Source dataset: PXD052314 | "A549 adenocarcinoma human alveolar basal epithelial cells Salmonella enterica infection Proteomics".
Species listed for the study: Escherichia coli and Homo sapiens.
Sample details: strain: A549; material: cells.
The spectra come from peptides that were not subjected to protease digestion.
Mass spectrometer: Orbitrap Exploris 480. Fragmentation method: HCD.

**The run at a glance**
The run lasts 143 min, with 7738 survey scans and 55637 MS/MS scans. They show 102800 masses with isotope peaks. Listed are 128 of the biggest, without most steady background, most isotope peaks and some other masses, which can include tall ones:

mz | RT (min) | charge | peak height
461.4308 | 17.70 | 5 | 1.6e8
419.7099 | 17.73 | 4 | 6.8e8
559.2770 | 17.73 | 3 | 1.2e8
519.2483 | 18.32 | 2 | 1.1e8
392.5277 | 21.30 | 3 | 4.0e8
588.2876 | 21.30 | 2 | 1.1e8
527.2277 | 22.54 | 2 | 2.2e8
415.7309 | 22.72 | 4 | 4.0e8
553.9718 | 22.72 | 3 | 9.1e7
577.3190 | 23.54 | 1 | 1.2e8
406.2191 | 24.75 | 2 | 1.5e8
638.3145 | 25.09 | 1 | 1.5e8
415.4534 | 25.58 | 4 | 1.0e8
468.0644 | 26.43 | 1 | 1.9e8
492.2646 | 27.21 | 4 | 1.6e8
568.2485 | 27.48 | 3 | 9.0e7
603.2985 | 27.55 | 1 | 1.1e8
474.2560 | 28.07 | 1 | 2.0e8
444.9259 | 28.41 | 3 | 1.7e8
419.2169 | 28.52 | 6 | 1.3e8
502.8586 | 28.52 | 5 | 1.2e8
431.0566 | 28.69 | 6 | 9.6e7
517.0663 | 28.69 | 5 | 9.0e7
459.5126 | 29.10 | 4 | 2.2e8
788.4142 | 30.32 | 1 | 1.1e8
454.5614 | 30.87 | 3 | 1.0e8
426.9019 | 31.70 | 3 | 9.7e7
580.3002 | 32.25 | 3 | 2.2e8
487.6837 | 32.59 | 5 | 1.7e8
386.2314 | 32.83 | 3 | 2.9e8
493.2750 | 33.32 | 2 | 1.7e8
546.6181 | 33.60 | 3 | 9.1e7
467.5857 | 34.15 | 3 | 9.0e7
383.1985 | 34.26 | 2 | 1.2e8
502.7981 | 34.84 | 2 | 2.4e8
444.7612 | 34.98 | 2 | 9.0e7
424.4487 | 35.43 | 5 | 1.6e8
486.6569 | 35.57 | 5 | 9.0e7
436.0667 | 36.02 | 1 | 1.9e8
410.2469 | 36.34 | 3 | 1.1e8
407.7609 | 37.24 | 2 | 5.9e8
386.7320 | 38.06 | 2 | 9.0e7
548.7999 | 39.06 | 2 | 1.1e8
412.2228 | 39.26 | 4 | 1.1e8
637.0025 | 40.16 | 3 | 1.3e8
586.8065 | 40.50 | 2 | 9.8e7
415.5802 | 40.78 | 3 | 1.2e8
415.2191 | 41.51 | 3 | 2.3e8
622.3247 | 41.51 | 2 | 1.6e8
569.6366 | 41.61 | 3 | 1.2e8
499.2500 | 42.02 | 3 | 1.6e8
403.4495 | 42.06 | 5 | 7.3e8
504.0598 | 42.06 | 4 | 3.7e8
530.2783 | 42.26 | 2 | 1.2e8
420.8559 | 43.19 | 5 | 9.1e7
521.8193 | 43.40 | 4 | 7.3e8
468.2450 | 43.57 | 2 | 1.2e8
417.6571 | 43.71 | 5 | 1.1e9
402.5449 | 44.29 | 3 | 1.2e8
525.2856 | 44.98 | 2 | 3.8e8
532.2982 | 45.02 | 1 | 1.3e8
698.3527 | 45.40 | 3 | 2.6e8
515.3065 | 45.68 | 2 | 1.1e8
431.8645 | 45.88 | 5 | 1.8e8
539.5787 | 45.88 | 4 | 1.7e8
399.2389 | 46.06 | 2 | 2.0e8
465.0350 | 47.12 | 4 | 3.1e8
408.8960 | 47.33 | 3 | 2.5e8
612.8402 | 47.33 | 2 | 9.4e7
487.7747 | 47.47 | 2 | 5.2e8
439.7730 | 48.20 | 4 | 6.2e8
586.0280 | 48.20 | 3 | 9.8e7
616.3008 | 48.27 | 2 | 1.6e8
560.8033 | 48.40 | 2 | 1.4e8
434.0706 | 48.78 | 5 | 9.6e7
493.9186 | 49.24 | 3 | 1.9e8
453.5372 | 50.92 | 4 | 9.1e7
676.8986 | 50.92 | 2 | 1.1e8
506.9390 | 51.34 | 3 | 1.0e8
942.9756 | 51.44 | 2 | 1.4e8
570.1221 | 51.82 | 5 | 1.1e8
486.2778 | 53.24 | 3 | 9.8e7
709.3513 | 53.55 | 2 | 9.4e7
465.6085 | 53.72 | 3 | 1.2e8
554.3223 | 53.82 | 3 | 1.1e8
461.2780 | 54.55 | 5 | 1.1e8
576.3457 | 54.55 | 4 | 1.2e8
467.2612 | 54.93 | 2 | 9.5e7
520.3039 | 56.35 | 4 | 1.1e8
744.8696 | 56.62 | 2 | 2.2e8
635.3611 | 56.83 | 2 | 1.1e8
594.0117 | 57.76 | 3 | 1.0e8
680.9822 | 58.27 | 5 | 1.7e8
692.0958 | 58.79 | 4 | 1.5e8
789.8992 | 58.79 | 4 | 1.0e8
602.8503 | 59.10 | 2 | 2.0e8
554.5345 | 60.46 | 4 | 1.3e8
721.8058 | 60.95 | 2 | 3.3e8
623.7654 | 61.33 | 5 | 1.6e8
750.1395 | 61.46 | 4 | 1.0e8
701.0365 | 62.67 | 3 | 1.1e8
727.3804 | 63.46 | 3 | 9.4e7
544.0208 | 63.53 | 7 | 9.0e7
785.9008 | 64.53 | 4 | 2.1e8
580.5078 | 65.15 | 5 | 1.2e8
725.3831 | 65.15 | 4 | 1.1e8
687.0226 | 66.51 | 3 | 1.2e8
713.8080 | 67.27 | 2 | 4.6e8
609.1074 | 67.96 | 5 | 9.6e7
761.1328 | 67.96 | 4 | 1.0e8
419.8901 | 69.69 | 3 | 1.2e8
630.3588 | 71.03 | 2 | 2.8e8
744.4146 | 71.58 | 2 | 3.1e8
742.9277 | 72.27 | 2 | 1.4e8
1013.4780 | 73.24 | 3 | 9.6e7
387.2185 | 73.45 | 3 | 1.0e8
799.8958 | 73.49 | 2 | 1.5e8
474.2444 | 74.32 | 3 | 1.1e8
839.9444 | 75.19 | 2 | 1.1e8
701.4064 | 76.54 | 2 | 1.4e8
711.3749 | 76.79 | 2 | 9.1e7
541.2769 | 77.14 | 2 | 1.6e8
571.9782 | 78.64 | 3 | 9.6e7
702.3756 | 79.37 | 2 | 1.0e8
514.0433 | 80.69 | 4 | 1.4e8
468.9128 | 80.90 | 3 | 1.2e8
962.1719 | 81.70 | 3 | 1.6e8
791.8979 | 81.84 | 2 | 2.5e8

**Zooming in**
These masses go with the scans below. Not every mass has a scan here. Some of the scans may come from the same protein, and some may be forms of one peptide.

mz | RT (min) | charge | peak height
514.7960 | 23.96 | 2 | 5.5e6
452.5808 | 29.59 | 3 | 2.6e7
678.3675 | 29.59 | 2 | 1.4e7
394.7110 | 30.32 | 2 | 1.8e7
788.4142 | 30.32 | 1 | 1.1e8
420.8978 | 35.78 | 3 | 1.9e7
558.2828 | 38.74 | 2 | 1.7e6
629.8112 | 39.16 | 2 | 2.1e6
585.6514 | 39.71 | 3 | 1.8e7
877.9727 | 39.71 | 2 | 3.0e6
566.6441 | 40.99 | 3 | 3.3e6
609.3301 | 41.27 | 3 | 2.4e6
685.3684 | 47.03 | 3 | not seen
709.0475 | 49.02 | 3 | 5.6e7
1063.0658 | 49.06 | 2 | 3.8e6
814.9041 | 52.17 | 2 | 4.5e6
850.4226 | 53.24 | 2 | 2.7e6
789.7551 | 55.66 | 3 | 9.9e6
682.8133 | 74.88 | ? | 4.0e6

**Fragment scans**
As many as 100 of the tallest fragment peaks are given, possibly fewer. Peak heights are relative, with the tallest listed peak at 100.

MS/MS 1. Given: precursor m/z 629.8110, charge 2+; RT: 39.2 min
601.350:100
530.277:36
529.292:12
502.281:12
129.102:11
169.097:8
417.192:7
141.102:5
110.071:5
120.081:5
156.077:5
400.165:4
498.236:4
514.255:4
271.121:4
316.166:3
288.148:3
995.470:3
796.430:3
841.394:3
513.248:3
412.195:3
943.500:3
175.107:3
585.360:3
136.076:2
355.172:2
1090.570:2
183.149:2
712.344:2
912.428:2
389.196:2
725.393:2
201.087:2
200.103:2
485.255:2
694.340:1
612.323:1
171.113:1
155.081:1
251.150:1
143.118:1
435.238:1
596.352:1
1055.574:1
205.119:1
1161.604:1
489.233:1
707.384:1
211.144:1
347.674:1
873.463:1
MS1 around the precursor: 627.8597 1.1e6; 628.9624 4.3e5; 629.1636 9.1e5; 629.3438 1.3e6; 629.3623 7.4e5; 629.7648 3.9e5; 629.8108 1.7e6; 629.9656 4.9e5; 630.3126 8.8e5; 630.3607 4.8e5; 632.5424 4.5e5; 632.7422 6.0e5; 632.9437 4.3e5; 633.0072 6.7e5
Putative peptide: PITSDPTEATAVG (90%)
Source protein: Pyruvate kinase PKM (PKM, P14618)
Fragment ions: 514.255 [b5], 995.470 [b10-H2O], 841.394 [b8], 175.107 [y2], 183.149 [a2], 712.344 [b7], 912.428 [b9], 694.340 [b7-H2O], 211.144 [b2]

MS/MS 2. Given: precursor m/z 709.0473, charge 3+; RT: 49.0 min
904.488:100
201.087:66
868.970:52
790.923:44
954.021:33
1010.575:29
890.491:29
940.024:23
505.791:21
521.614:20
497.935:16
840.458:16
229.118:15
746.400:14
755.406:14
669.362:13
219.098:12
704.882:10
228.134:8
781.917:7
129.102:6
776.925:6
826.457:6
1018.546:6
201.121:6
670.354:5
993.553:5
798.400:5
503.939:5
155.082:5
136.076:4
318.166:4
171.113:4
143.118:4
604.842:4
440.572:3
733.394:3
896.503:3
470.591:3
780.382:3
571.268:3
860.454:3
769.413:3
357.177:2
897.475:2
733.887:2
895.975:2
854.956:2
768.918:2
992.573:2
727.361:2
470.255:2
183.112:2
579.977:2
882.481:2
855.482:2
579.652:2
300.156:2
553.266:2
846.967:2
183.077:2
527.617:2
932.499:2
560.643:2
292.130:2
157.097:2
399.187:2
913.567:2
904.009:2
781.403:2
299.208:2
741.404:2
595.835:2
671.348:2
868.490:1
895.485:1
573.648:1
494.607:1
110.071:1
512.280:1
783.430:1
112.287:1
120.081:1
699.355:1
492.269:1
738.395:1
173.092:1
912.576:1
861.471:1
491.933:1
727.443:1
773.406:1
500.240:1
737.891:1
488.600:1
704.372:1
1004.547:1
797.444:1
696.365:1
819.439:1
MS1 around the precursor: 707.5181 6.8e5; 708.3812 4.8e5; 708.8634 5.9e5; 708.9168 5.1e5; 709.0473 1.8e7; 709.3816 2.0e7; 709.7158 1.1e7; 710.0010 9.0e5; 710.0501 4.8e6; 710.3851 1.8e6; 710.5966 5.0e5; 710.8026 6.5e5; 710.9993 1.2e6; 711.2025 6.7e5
Putative peptide: RRLAPITSDPTEATAVGAVEA (99%)
Source protein: Pyruvate kinase PKM (PKM, P14618)
Fragment ions: 904.488 [b18++], 201.087 [y2-H2O], 868.970 [b17++], 790.923 [b15++], 954.021 [b19++], 1010.575 [b9], 505.791 [b9++], 840.458 [b16++], 229.118 [VE internal], 746.400 [b14-H2O++], 755.406 [b14++], 669.362 [b12++], 219.098 [y2], 704.882 [b13++], 228.134 [AVG internal], 781.917 [b15-H2O++], 129.102 [VG-CO internal], 1018.546 [b20++], 993.553 [b9-NH3], 155.082 [AT-H2O internal], 318.166 [y3], 171.113 [AV internal], 143.118 [AV-CO internal], 604.842 [b11++], 860.454 [b17-NH3++], 357.177 [GAVE internal], 895.975 [b18-NH3++], 992.573 [b9-H2O], 300.156 [y3-H2O], 157.097 [VG internal], 399.187 [PTEA internal], 595.835 [b11-H2O++], 895.485 [b18-H2O++], 173.092 [AT internal], 696.365 [b13-NH3++]

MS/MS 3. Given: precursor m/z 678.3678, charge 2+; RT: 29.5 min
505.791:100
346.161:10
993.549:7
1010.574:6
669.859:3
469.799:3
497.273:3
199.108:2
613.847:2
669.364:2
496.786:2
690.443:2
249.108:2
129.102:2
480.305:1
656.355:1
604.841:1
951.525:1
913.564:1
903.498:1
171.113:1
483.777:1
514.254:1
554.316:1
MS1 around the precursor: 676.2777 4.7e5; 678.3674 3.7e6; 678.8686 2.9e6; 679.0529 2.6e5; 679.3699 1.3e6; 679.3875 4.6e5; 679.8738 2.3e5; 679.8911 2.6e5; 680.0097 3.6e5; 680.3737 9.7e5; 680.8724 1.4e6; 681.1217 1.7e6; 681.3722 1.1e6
Compared with scan 2, this peptide measures about 769.40 Da lighter. Recurring here: scan 2's b9, b9++ and b11++.
Putative peptide: RRLAPITSDPTE (90%)
Source protein: Pyruvate kinase PKM (PKM, P14618)
Fragment ions: 505.791 [b9++], 346.161 [y3], 993.549 [b9-NH3], 1010.574 [b9], 669.859 [precursor-NH3++], 497.273 [b9-NH3++], 199.108 [PT internal], 669.364 [precursor-H2O++], 496.786 [b9-H2O++], 690.443 [b6-NH3], 249.108 [y2], 480.305 [b4-NH3], 604.841 [b11++], 171.113 [PT-CO internal], 514.254 [PITSD internal], 554.316 [b10++]

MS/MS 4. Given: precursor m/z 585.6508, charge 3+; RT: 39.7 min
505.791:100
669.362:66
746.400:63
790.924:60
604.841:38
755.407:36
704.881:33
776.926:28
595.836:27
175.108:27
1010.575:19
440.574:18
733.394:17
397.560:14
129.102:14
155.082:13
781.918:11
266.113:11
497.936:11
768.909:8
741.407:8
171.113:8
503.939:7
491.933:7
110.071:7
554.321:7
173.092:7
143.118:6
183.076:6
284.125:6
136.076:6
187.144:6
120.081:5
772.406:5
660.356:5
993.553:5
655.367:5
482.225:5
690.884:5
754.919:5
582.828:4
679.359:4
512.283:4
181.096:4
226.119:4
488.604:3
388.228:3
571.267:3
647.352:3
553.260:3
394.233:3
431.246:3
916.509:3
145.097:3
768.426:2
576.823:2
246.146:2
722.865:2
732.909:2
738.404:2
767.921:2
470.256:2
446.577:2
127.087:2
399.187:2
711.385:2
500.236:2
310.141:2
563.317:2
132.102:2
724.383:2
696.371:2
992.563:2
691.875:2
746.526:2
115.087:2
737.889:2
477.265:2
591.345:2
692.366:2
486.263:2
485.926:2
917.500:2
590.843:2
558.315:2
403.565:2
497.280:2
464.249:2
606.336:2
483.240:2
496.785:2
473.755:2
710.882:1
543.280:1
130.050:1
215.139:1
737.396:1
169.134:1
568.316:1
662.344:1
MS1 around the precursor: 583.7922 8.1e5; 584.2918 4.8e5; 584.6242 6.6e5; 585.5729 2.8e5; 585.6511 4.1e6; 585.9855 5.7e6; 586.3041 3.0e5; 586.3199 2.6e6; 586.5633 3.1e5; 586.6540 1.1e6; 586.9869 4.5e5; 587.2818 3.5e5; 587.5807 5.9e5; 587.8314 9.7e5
Against scan 2, this peptide measures about 370.19 Da lighter. Shared peaks include scan 2's b9, b9++, b11++, b12++, b13++, b14++ and b15++.
Putative peptide: RRLAPITSDPTEATAVG (90%)
Source protein: Pyruvate kinase PKM (PKM, P14618)
Fragment ions: 505.791 [b9++], 669.362 [b12++], 746.400 [b14-H2O++], 790.924 [b15++], 604.841 [b11++], 755.407 [b14++], 704.881 [b13++], 595.836 [b11-H2O++], 175.108 [y2], 1010.575 [b9], 155.082 [AT-H2O internal], 781.918 [b15-H2O++], 171.113 [AV internal], 554.321 [b10++], 173.092 [AT internal], 143.118 [AV-CO internal], 187.144 [IT-CO internal], 660.356 [b12-H2O++], 993.553 [b9-NH3], 145.097 [AT-CO internal], 246.146 [y3], 399.187 [PTEA internal], 500.236 [PTEAT internal], 696.371 [b13-NH3++], 992.563 [b9-H2O], 497.280 [b9-NH3++], 496.785 [b9-H2O++], 215.139 [IT internal]

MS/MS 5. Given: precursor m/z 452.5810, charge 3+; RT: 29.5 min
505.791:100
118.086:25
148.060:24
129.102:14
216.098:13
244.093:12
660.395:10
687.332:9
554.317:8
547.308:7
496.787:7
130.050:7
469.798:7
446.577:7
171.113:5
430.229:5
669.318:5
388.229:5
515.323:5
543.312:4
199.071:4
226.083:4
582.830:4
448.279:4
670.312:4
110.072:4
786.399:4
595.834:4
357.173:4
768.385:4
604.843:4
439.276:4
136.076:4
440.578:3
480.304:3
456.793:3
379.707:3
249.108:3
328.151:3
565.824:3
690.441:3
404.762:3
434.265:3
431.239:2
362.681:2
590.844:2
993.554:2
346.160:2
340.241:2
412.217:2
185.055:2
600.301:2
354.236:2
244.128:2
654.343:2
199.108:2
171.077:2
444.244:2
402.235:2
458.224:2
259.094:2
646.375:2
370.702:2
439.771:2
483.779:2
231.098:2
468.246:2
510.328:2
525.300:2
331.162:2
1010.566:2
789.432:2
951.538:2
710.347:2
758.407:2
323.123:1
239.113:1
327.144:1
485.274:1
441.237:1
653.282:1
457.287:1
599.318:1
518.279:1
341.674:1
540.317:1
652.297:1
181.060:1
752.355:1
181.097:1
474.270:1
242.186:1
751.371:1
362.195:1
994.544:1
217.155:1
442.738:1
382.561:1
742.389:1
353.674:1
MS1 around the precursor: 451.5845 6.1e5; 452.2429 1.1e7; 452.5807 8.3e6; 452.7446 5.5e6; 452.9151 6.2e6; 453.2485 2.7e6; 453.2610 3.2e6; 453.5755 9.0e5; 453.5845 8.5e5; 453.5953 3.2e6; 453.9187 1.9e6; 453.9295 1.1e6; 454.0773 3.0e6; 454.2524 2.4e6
The same neutral mass as scan 3, in a different charge state and at about the same time. Shared peaks include that scan's b9, b9++, b10++, b11++, y2 and y3.
Putative peptide: RRLAPITSDPTE (99%)
Source protein: Pyruvate kinase PKM (PKM, P14618)
Fragment ions: 505.791 [b9++], 148.060 [y1], 554.317 [b10++], 496.787 [b9-H2O++], 130.050 [y1-H2O], 446.577 [precursor-H2O+++], 171.113 [PT-CO internal], 448.279 [b8++], 595.834 [b11-H2O++], 604.843 [b11++], 439.276 [b8-H2O++], 480.304 [b4-NH3], 249.108 [y2], 328.151 [y3-H2O], 690.441 [b6-NH3], 404.762 [b7++], 993.554 [b9-NH3], 346.160 [y3], 354.236 [b6++], 199.108 [PT internal], 439.771 [b8-NH3++], 231.098 [y2-H2O], 1010.566 [b9], 181.097 [PT-H2O internal]

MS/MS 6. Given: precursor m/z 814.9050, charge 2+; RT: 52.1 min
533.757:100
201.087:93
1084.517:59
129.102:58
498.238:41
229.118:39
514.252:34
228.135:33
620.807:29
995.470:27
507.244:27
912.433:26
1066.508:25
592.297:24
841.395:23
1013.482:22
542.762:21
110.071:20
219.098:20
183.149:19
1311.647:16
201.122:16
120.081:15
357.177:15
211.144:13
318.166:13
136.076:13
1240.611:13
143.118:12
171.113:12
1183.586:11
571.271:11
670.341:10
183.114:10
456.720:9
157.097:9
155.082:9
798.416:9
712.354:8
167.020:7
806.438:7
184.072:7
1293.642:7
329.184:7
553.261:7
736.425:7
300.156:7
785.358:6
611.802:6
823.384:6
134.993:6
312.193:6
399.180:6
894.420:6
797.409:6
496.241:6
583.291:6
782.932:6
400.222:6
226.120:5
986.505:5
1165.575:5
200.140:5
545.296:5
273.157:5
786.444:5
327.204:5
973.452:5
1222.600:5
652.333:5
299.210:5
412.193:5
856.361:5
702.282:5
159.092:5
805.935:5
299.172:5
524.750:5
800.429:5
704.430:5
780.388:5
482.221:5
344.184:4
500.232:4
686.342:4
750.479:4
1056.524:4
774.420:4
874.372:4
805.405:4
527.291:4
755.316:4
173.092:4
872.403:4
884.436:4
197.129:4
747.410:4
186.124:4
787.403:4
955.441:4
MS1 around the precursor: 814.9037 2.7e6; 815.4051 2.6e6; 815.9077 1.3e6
Compared with scan 1, the neutral mass is about 370.19 Da heavier. Shared peaks include that scan's b2, b5, b7, b8 and b9. Moved by the same mass: that scan's y2 to 545.296 (y6 here).
Putative peptide: PITSDPTEATAVGAVEA (99%)
Source protein: Pyruvate kinase PKM (PKM, P14618)
Fragment ions: 201.087 [y2-H2O], 1084.517 [b11], 514.252 [b5], 228.135 [AVG internal], 995.470 [b10-H2O], 912.433 [b9], 1066.508 [b11-H2O], 841.395 [b8], 1013.482 [b10], 219.098 [y2], 183.149 [a2], 1311.647 [b14], 357.177 [GAVE internal], 211.144 [b2], 318.166 [y3], 1240.611 [b13], 1183.586 [b12], 571.271 [PTEATA internal], 712.354 [b7], 1293.642 [b14-H2O], 329.184 [TAVG internal], 300.156 [y3-H2O], 823.384 [b8-H2O], 312.193 [b3], 894.420 [b9-H2O], 496.241 [b5-H2O], 1165.575 [b12-H2O], 545.296 [y6], 327.204 [VGAV internal], 1222.600 [b13-H2O], 299.172 [AVGA internal], 1056.524 [a11], 884.436 [a9]

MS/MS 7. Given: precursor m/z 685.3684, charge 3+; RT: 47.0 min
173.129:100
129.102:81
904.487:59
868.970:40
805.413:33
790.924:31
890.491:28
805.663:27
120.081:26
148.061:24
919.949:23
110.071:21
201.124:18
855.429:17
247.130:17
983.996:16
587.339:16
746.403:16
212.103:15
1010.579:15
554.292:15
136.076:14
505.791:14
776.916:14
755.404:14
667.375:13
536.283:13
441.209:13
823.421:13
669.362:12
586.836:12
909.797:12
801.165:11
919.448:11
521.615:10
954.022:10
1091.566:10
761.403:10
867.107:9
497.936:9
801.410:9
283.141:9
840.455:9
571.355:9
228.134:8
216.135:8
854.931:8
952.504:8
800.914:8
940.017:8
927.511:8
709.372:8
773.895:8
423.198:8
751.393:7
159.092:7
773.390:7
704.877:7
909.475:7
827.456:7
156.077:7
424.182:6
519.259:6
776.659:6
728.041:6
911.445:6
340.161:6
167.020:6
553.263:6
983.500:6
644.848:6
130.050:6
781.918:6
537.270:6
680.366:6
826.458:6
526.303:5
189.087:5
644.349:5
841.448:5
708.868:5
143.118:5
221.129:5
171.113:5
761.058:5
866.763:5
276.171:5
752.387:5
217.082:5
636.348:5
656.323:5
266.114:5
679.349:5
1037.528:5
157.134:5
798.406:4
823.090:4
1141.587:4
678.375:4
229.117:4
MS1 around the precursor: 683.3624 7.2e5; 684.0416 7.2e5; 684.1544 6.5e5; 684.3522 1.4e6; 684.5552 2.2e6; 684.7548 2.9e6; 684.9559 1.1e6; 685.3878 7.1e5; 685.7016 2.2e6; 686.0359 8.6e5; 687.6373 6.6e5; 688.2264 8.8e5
Relative to scan 2, the neutral mass is about 71.04 Da lighter. Recurring here: scan 2's b12++, b13++, b14++, b15++, b16++, b17++, b18++ and b19++. Shifted by that mass: scan 2's y2 to 148.061 (y1 here), y3 to 247.130 (y2 here).
Putative peptide: RRLAPITSDPTEATAVGAVE (90%)
Source protein: Pyruvate kinase PKM (PKM, P14618)
Fragment ions: 904.487 [b18++], 868.970 [b17++], 790.924 [b15++], 148.061 [y1], 247.130 [y2], 746.403 [b14-H2O++], 1010.579 [b9], 505.791 [b9++], 755.404 [b14++], 669.362 [b12++], 954.022 [b19++], 840.455 [b16++], 228.134 [AVG internal], 704.877 [b13++], 130.050 [y1-H2O], 781.918 [b15-H2O++], 229.117 [y2-H2O]

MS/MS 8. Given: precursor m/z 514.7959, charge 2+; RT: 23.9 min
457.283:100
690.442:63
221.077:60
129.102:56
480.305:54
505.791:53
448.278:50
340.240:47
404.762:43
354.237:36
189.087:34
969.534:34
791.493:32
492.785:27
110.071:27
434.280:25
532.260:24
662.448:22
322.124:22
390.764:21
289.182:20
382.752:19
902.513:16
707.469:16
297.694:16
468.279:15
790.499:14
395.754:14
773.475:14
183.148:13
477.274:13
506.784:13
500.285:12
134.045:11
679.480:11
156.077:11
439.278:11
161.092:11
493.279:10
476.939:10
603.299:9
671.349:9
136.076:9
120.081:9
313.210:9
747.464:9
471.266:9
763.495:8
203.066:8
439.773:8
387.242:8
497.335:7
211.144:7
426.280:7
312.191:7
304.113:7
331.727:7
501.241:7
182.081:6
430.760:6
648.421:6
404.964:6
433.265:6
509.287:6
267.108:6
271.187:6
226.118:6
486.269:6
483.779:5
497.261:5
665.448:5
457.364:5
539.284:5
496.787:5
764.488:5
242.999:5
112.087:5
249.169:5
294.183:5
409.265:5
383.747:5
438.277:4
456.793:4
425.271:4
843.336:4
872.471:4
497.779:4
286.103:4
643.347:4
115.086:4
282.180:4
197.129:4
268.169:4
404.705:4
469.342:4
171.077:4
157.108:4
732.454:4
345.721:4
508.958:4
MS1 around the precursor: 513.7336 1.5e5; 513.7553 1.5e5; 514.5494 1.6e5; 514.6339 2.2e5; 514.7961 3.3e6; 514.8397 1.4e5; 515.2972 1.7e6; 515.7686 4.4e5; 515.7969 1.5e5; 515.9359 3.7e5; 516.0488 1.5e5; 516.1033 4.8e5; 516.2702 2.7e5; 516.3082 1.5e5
Relative to scan 5, this peptide measures about 327.14 Da lighter. The peaks in common include that scan's b6++, b7++ and b8++.
Putative peptide: RRLAPITSD (99%)
Source protein: Pyruvate kinase PKM (PKM, P14618)
Fragment ions: 690.442 [b6-NH3], 221.077 [y2], 480.305 [b4-NH3], 505.791 [precursor-H2O++], 448.278 [b8++], 404.762 [b7++], 354.237 [b6++], 189.087 [TS internal], 791.493 [b7-NH3], 532.260 [y5], 322.124 [y3], 289.182 [b5-NH3++], 707.469 [b6], 297.694 [b5++], 790.499 [b7-H2O], 395.754 [b7-H2O++], 183.148 [PI-CO internal], 134.045 [y1], 439.278 [b8-H2O++], 161.092 [TS-CO internal], 603.299 [y6], 313.210 [b2], 203.066 [y2-H2O], 497.335 [b4], 211.144 [PI internal], 312.191 [PIT internal], 304.113 [y3-H2O], 112.087 [imm(R-NH3)], 249.169 [b4++], 294.183 [PIT-H2O internal], 409.265 [b3-NH3], 282.180 [LAP internal], 171.077 [TS-H2O internal], 345.721 [b6-NH3++]

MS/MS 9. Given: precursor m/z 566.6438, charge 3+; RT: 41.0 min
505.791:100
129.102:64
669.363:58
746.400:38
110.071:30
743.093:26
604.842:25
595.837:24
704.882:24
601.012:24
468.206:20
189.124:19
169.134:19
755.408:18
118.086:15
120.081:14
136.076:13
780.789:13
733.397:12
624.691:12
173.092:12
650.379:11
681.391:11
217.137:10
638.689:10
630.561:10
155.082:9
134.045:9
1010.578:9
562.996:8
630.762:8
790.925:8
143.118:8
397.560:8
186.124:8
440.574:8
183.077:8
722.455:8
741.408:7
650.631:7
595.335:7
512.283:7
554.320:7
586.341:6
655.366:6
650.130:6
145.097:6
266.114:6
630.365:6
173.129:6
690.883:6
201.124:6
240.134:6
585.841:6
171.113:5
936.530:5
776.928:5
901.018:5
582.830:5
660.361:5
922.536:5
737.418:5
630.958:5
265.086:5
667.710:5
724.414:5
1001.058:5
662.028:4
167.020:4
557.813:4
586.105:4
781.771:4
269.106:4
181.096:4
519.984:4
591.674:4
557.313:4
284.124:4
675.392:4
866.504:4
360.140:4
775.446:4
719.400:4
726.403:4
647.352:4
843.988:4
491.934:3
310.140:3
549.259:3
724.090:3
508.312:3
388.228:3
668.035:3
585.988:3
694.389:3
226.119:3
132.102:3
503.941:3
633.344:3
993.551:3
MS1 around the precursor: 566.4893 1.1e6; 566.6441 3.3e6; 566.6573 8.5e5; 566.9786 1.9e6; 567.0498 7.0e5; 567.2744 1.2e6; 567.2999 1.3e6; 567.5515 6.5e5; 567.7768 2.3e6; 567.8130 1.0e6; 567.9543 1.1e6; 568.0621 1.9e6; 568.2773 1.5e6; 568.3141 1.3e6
Relative to scan 4, the neutral mass is about 57.02 Da lighter. Shared peaks include scan 4's b9, b9++, b10++, b11++, b12++, b13++, b14++ and b15++. Moved by the same mass: that scan's y2 to 118.086 (y1 here), y3 to 189.124 (y2 here).
Putative peptide: RRLAPITSDPTEATAV (90%)
Source protein: Pyruvate kinase PKM (PKM, P14618)
Fragment ions: 505.791 [b9++], 669.363 [b12++], 746.400 [b14-H2O++], 604.842 [b11++], 595.837 [b11-H2O++], 704.882 [b13++], 189.124 [y2], 755.408 [b14++], 118.086 [y1], 1010.578 [b9], 790.925 [b15++], 554.320 [b10++], 171.113 [y2-H2O], 660.361 [b12-H2O++], 993.551 [b9-NH3]

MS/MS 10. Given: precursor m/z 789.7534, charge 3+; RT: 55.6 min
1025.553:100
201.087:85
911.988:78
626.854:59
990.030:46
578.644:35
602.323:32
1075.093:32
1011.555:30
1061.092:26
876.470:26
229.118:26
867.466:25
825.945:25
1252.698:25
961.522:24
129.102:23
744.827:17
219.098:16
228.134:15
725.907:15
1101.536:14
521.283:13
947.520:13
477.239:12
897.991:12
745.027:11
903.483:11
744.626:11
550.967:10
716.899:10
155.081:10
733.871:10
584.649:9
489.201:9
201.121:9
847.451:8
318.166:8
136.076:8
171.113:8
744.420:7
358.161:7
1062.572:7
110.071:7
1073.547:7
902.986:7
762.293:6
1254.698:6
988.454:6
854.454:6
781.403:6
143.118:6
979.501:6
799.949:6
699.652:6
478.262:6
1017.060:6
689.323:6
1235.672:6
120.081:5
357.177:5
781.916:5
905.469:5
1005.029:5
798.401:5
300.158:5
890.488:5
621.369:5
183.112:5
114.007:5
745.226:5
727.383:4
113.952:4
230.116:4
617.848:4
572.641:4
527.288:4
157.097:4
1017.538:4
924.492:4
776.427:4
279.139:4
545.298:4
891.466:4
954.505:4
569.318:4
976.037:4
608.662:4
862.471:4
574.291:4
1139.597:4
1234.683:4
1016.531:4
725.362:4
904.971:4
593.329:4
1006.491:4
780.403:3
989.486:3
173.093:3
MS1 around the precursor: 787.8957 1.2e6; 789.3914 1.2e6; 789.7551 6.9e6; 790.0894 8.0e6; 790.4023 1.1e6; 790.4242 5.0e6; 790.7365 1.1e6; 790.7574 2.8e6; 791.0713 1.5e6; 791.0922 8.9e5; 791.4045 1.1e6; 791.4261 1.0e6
Relative to scan 2, this peptide measures about 242.12 Da heavier. Shared peaks include scan 2's y2 and y3. Moved by the same mass, divided by the ion's charge: scan 2's b9 to 1252.698 (b11 here), b9++ to 626.854 (b11++ here), b11++ to 725.907 (b13++ here), b13++ to 825.945 (b15++ here), b14++ to 876.470 (b16++ here).
Putative peptide: ELRRLAPITSDPTEATAVGAVEA (90%)
Source protein: Pyruvate kinase PKM (PKM, P14618)
Fragment ions: 1025.553 [b20++], 201.087 [y2-H2O], 911.988 [b17++], 626.854 [b11++], 990.030 [b19++], 1075.093 [b21++], 876.470 [b16++], 229.118 [VE internal], 867.466 [b16-H2O++], 825.945 [b15++], 1252.698 [b11], 961.522 [b18++], 129.102 [VG-CO internal], 219.098 [y2], 228.134 [AVG internal], 725.907 [b13++], 903.483 [b17-NH3++], 716.899 [b13-H2O++], 155.081 [AT-H2O internal], 201.121 [VE-CO internal], 318.166 [y3], 171.113 [AV internal], 902.986 [b17-H2O++], 143.118 [AV-CO internal], 1235.672 [b11-NH3], 357.177 [GAVE internal], 781.916 [b14-NH3++], 300.158 [y3-H2O], 617.848 [b11-H2O++], 527.288 [y6-H2O], 157.097 [VG internal], 545.298 [y6], 1139.597 [b22++], 1234.683 [b11-H2O], 173.093 [AT internal]

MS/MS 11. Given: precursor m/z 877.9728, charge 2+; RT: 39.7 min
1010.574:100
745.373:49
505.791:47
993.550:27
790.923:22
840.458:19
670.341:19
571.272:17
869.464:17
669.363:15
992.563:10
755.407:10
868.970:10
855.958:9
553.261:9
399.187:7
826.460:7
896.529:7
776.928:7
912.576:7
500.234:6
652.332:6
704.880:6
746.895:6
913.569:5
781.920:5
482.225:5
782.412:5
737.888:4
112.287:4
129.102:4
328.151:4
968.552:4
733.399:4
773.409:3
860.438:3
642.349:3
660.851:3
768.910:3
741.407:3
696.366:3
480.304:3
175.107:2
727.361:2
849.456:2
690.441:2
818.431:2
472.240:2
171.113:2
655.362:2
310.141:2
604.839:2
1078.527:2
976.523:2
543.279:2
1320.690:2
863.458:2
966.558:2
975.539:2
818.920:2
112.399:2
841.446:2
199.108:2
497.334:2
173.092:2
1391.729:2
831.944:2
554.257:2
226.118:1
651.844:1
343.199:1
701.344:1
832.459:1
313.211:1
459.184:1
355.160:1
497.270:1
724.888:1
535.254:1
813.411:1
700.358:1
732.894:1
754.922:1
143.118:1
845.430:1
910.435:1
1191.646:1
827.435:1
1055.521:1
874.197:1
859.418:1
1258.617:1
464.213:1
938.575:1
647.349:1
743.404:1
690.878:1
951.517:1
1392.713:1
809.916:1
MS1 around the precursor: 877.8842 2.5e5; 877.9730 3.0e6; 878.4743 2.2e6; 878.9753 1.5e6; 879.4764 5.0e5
The same neutral mass as scan 4, in a different charge state and at about the same time. Shared peaks include that scan's b9, b9++, b11++, b12++, b13++, b14++, b15++ and y2.
Putative peptide: RRLAPITSDPTEATAVG (99%)
Source protein: Pyruvate kinase PKM (PKM, P14618)
Fragment ions: 1010.574 [b9], 745.373 [y8], 505.791 [b9++], 993.550 [b9-NH3], 790.923 [b15++], 840.458 [b16++], 571.272 [PTEATA internal], 869.464 [precursor-NH3++], 669.363 [b12++], 992.563 [b9-H2O], 755.407 [b14++], 868.970 [precursor-H2O++], 399.187 [PTEA internal], 500.234 [PTEAT internal], 704.880 [b13++], 746.895 [b14-NH3++], 781.920 [b15-H2O++], 782.412 [b15-NH3++], 328.151 [PTE internal], 660.851 [b12-NH3++], 696.366 [b13-NH3++], 480.304 [b4-NH3], 175.107 [y2], 727.361 [y8-H2O], 690.441 [b6-NH3], 171.113 [AV internal], 310.141 [PTE-H2O internal], 604.839 [b11++], 1320.690 [b12-NH3], 199.108 [PT internal], 497.334 [b4], 173.092 [AT internal], 1391.729 [b13-NH3], 831.944 [b16-NH3++], 343.199 [ATAV internal], 313.211 [b2], 143.118 [AV-CO internal], 1191.646 [b11-NH3], 1258.617 [y13]

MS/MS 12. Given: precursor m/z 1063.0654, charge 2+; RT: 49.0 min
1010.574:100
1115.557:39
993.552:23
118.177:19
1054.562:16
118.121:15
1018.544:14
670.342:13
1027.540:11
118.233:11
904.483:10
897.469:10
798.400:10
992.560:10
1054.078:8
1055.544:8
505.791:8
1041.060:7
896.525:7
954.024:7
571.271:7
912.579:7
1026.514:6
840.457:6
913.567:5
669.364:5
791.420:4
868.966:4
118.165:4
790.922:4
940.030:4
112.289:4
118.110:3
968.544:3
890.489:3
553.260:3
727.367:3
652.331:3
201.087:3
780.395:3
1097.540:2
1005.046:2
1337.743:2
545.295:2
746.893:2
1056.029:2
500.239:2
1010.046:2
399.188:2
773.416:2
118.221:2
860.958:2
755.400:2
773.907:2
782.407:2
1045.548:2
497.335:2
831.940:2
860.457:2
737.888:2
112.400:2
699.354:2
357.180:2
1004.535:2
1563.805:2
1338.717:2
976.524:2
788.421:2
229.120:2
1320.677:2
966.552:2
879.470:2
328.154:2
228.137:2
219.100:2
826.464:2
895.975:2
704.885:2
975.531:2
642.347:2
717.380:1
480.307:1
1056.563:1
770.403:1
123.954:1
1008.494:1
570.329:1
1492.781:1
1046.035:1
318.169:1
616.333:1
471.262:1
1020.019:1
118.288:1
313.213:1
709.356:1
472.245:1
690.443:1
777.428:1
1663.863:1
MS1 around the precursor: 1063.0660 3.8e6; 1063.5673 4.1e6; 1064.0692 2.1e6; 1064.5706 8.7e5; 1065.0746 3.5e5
The same neutral mass as scan 2, in a different charge state and at about the same time. Shared peaks include scan 2's b15++, b16++, b17++, b18++, b19++, b20++, y2 and y3.
Putative peptide: RRLAPITSDPTEATAVGAVEA (99%)
Source protein: Pyruvate kinase PKM (PKM, P14618)
Fragment ions: 1010.574 [b9], 1115.557 [y12], 993.552 [b9-NH3], 1054.562 [precursor-NH3++], 1018.544 [b20++], 904.483 [b18++], 992.560 [b9-H2O], 1054.078 [precursor-H2O++], 954.024 [b19++], 571.271 [PTEATA internal], 840.457 [b16++], 669.364 [b12++], 791.420 [b15++ 13C], 868.966 [b17++], 790.922 [b15++], 201.087 [y2-H2O], 1097.540 [y12-H2O], 1337.743 [b12], 545.295 [y6], 746.893 [b14-NH3++], 500.239 [PTEAT internal], 1010.046 [b20-NH3++], 399.188 [PTEA internal], 860.958 [b17-NH3++ 13C], 755.400 [b14++], 782.407 [b15-NH3++], 497.335 [b4], 831.940 [b16-NH3++], 860.457 [b17-NH3++], 699.354 [y8-H2O], 357.180 [GAVE internal], 1563.805 [b15-NH3], 788.421 [y9], 229.120 [VE internal], 1320.677 [b12-NH3], 328.154 [PTE internal], 228.137 [AVG internal], 219.100 [y2], 895.975 [b18-NH3++], 704.885 [b13++], 717.380 [y8], 480.307 [b4-NH3], 770.403 [y9-H2O], 1492.781 [b14-NH3], 318.169 [y3], 616.333 [y7], 313.213 [b2], 690.443 [b6-NH3]

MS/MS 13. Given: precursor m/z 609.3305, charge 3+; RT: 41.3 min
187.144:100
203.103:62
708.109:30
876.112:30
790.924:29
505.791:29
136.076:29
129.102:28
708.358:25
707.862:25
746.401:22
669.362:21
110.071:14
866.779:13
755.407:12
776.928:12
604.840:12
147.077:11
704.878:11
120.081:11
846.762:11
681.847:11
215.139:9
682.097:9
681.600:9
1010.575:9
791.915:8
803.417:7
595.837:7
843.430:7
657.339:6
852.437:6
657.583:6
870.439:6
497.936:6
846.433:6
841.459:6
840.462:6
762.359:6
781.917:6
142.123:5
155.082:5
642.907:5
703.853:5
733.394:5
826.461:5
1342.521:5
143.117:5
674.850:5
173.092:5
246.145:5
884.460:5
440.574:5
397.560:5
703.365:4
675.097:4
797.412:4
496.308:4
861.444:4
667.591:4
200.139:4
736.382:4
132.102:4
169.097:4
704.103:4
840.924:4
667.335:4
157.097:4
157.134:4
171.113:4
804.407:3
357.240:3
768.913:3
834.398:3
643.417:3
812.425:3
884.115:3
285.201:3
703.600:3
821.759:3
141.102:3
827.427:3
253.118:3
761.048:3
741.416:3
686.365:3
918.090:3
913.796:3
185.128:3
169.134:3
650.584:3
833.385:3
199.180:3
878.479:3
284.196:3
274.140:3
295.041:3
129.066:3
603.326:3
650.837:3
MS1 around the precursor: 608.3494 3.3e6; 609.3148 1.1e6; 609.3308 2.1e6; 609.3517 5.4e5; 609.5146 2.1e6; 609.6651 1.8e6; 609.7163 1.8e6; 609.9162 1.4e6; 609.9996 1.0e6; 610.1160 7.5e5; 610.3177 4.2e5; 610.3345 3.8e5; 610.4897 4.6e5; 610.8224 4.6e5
Against scan 11, the neutral mass is about 71.04 Da heavier. Recurring here: that scan's b9, b9++, b11++, b12++, b13++, b14++, b15++ and b16++. Shifted by that mass: that scan's y2 to 246.145 (y3 here).
Putative peptide: RRLAPITSDPTEATAVGA (90%)
Source protein: Pyruvate kinase PKM (PKM, P14618)
Fragment ions: 790.924 [b15++], 505.791 [b9++], 746.401 [b14-H2O++], 669.362 [b12++], 755.407 [b14++], 604.840 [b11++], 147.077 [y2], 704.878 [b13++], 1010.575 [b9], 595.837 [b11-H2O++], 840.462 [b16++], 781.917 [b15-H2O++], 246.145 [y3], 129.066 [y2-H2O], 603.326 [precursor-H2O+++]

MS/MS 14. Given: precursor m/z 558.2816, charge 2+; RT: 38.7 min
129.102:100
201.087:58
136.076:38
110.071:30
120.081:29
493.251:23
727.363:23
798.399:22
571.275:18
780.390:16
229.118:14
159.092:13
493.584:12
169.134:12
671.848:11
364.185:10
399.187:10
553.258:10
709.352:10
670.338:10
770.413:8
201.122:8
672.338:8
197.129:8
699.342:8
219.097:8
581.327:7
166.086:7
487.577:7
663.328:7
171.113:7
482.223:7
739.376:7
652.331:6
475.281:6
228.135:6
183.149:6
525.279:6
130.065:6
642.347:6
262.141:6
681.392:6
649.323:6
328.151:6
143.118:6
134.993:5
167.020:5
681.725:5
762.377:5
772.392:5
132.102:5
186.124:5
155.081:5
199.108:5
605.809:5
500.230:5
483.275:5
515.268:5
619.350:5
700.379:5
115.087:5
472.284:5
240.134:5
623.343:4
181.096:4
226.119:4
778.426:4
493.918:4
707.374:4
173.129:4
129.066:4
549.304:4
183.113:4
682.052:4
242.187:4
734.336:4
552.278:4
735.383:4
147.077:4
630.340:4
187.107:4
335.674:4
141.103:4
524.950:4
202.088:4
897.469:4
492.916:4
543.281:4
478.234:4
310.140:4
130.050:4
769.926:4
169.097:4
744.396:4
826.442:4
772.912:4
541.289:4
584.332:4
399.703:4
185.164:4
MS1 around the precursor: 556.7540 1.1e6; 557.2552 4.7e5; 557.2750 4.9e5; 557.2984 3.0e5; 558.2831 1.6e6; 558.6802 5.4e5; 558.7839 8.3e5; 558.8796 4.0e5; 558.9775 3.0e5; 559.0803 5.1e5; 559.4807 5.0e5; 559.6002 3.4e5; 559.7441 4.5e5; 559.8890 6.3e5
Relative to scan 6, the neutral mass is about 513.25 Da lighter. Shared peaks include scan 6's y2. Shifted by that mass: scan 6's b7 to 199.108 (b2 here), b8 to 328.151 (b3 here), b9 to 399.187 (b4 here), b10 to 500.230 (b5 here), b11 to 571.275 (b6 here).
Putative peptide: PTEATAVGAVEA (99%)
Source protein: Pyruvate kinase PKM (PKM, P14618)
Fragment ions: 201.087 [y2-H2O], 727.363 [b8], 798.399 [b9], 571.275 [b6], 780.390 [b9-H2O], 399.187 [b4], 553.258 [b6-H2O], 709.352 [b8-H2O], 670.338 [b7], 770.413 [y9-H2O], 219.097 [y2], 171.113 [a2], 482.223 [b5-H2O], 652.331 [b7-H2O], 228.135 [AVG internal], 642.347 [a7], 328.151 [b3], 199.108 [b2], 500.230 [b5], 181.096 [b2-H2O], 897.469 [b10], 543.281 [a6], 310.140 [b3-H2O]

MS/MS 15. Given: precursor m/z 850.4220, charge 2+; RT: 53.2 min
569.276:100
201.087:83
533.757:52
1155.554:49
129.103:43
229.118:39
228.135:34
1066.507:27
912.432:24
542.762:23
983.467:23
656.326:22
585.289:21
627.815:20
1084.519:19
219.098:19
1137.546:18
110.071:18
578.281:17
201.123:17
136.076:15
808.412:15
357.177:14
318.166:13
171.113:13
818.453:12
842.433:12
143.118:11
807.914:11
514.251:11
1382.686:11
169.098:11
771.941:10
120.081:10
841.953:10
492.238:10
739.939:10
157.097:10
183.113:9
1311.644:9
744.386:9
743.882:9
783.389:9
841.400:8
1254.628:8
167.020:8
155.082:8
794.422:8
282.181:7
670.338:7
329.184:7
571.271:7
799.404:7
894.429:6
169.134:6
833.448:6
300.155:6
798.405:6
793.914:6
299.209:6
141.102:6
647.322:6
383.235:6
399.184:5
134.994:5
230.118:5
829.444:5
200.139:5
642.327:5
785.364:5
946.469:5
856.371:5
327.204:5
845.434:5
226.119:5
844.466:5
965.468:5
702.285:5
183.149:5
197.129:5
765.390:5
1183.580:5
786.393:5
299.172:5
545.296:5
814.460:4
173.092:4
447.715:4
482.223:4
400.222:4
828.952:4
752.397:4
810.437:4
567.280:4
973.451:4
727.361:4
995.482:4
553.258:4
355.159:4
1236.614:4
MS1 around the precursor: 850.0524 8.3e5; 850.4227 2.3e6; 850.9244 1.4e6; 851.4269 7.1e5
Relative to scan 6, this peptide measures about 71.03 Da heavier. Recurring here: scan 6's y2, y3 and y6. Shifted by that mass: that scan's b2 to 282.181 (b3 here), b5 to 585.289 (b6 here), b7 to 783.389 (b8 here), b8 to 912.432 (b9 here), b9 to 983.467 (b10 here).
Putative peptide: APITSDPTEATAVGAVEA (99%)
Source protein: Pyruvate kinase PKM (PKM, P14618)
Fragment ions: 201.087 [y2-H2O], 1155.554 [b12], 228.135 [AVG internal], 1066.507 [b11-H2O], 912.432 [b9], 983.467 [b10], 585.289 [b6], 1084.519 [b11], 219.098 [y2], 1137.546 [b12-H2O], 357.177 [GAVE internal], 318.166 [y3], 514.251 [PITSD internal], 1382.686 [b15], 169.098 [b2], 1311.644 [b14], 783.389 [b8], 1254.628 [b13], 282.181 [b3], 329.184 [TAVG internal], 571.271 [PTEATA internal], 894.429 [b9-H2O], 300.155 [y3-H2O], 141.102 [a2], 327.204 [VGAV internal], 965.468 [b10-H2O], 299.172 [AVGA internal], 545.296 [y6], 567.280 [b6-H2O], 1236.614 [b13-H2O]

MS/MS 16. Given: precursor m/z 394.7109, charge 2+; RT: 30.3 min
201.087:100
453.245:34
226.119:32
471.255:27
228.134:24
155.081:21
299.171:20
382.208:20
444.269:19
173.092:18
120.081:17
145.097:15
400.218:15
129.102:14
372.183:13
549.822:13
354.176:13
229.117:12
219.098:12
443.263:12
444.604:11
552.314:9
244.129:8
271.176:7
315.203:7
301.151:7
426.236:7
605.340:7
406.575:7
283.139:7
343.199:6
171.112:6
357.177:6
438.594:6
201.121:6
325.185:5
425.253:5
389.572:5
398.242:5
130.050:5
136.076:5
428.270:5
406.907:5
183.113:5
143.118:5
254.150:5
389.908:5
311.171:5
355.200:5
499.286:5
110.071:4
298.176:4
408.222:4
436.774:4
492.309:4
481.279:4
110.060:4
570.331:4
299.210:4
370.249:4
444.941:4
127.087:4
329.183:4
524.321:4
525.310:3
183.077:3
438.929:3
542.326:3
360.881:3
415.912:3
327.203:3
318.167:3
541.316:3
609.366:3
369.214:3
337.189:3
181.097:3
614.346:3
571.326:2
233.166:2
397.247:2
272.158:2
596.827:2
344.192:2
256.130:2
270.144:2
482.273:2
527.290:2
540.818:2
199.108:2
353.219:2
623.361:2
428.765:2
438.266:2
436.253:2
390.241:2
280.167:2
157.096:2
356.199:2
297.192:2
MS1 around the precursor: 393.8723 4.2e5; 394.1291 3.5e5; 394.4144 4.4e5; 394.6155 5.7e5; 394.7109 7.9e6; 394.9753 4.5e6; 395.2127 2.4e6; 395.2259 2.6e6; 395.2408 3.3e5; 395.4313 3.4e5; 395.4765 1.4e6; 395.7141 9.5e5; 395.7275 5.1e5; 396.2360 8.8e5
Against scan 14, the neutral mass is about 327.14 Da lighter. Shared peaks include scan 14's y2. Moved by the same mass: that scan's b5 to 173.092 (b2 here), b6 to 244.129 (b3 here), b7 to 343.199 (b4 here), b8 to 400.218 (b5 here), b9 to 471.255 (b6 here).
Putative peptide: ATAVGAVEA (90%)
Source protein: Pyruvate kinase PKM (PKM, P14618)
Fragment ions: 201.087 [y2-H2O], 453.245 [b6-H2O], 226.119 [b3-H2O], 471.255 [b6], 228.134 [AVG internal], 155.081 [b2-H2O], 299.171 [AVGA internal], 382.208 [b5-H2O], 173.092 [b2], 145.097 [a2], 400.218 [b5], 129.102 [VG-CO internal], 229.117 [VE internal], 219.098 [y2], 443.263 [a6], 552.314 [b7-H2O], 244.129 [b3], 315.203 [a4], 343.199 [b4], 171.112 [AV internal], 357.177 [GAVE internal], 325.185 [b4-H2O], 143.118 [AV-CO internal], 254.150 [TAV-H2O internal], 570.331 [b7], 329.183 [TAVG internal], 542.326 [a7], 327.203 [VGAV internal], 318.167 [y3], 272.158 [TAV internal], 527.290 [y6-H2O], 157.096 [VG internal]

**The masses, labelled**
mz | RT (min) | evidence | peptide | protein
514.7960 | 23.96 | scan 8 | RRLAPITSD | PKM
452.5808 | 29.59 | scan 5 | RRLAPITSDPTE | PKM
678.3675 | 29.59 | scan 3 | RRLAPITSDPTE | PKM
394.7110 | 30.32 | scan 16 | ATAVGAVEA | PKM
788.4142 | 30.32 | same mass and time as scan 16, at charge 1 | ATAVGAVEA | PKM
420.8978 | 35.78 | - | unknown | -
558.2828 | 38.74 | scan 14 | PTEATAVGAVEA | PKM
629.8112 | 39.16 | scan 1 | PITSDPTEATAVG | PKM
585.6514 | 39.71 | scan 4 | RRLAPITSDPTEATAVG | PKM
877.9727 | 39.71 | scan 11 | RRLAPITSDPTEATAVG | PKM
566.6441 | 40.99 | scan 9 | RRLAPITSDPTEATAV | PKM
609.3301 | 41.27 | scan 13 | RRLAPITSDPTEATAVGA | PKM
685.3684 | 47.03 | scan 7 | RRLAPITSDPTEATAVGAVE | PKM
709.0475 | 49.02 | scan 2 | RRLAPITSDPTEATAVGAVEA | PKM
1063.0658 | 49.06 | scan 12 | RRLAPITSDPTEATAVGAVEA | PKM
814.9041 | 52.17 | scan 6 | PITSDPTEATAVGAVEA | PKM
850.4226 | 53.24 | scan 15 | APITSDPTEATAVGAVEA | PKM
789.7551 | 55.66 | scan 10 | ELRRLAPITSDPTEATAVGAVEA | PKM
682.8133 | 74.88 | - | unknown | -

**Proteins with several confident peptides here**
- Scans 1, 2, 3, 4, 5, 6, 7, 8, 9, 10, 11, 12, 13, 14, 15 and 16: 13 peptides of Pyruvate kinase PKM (PKM, P14618). These scans cover residues 397-419 of its 531 residues.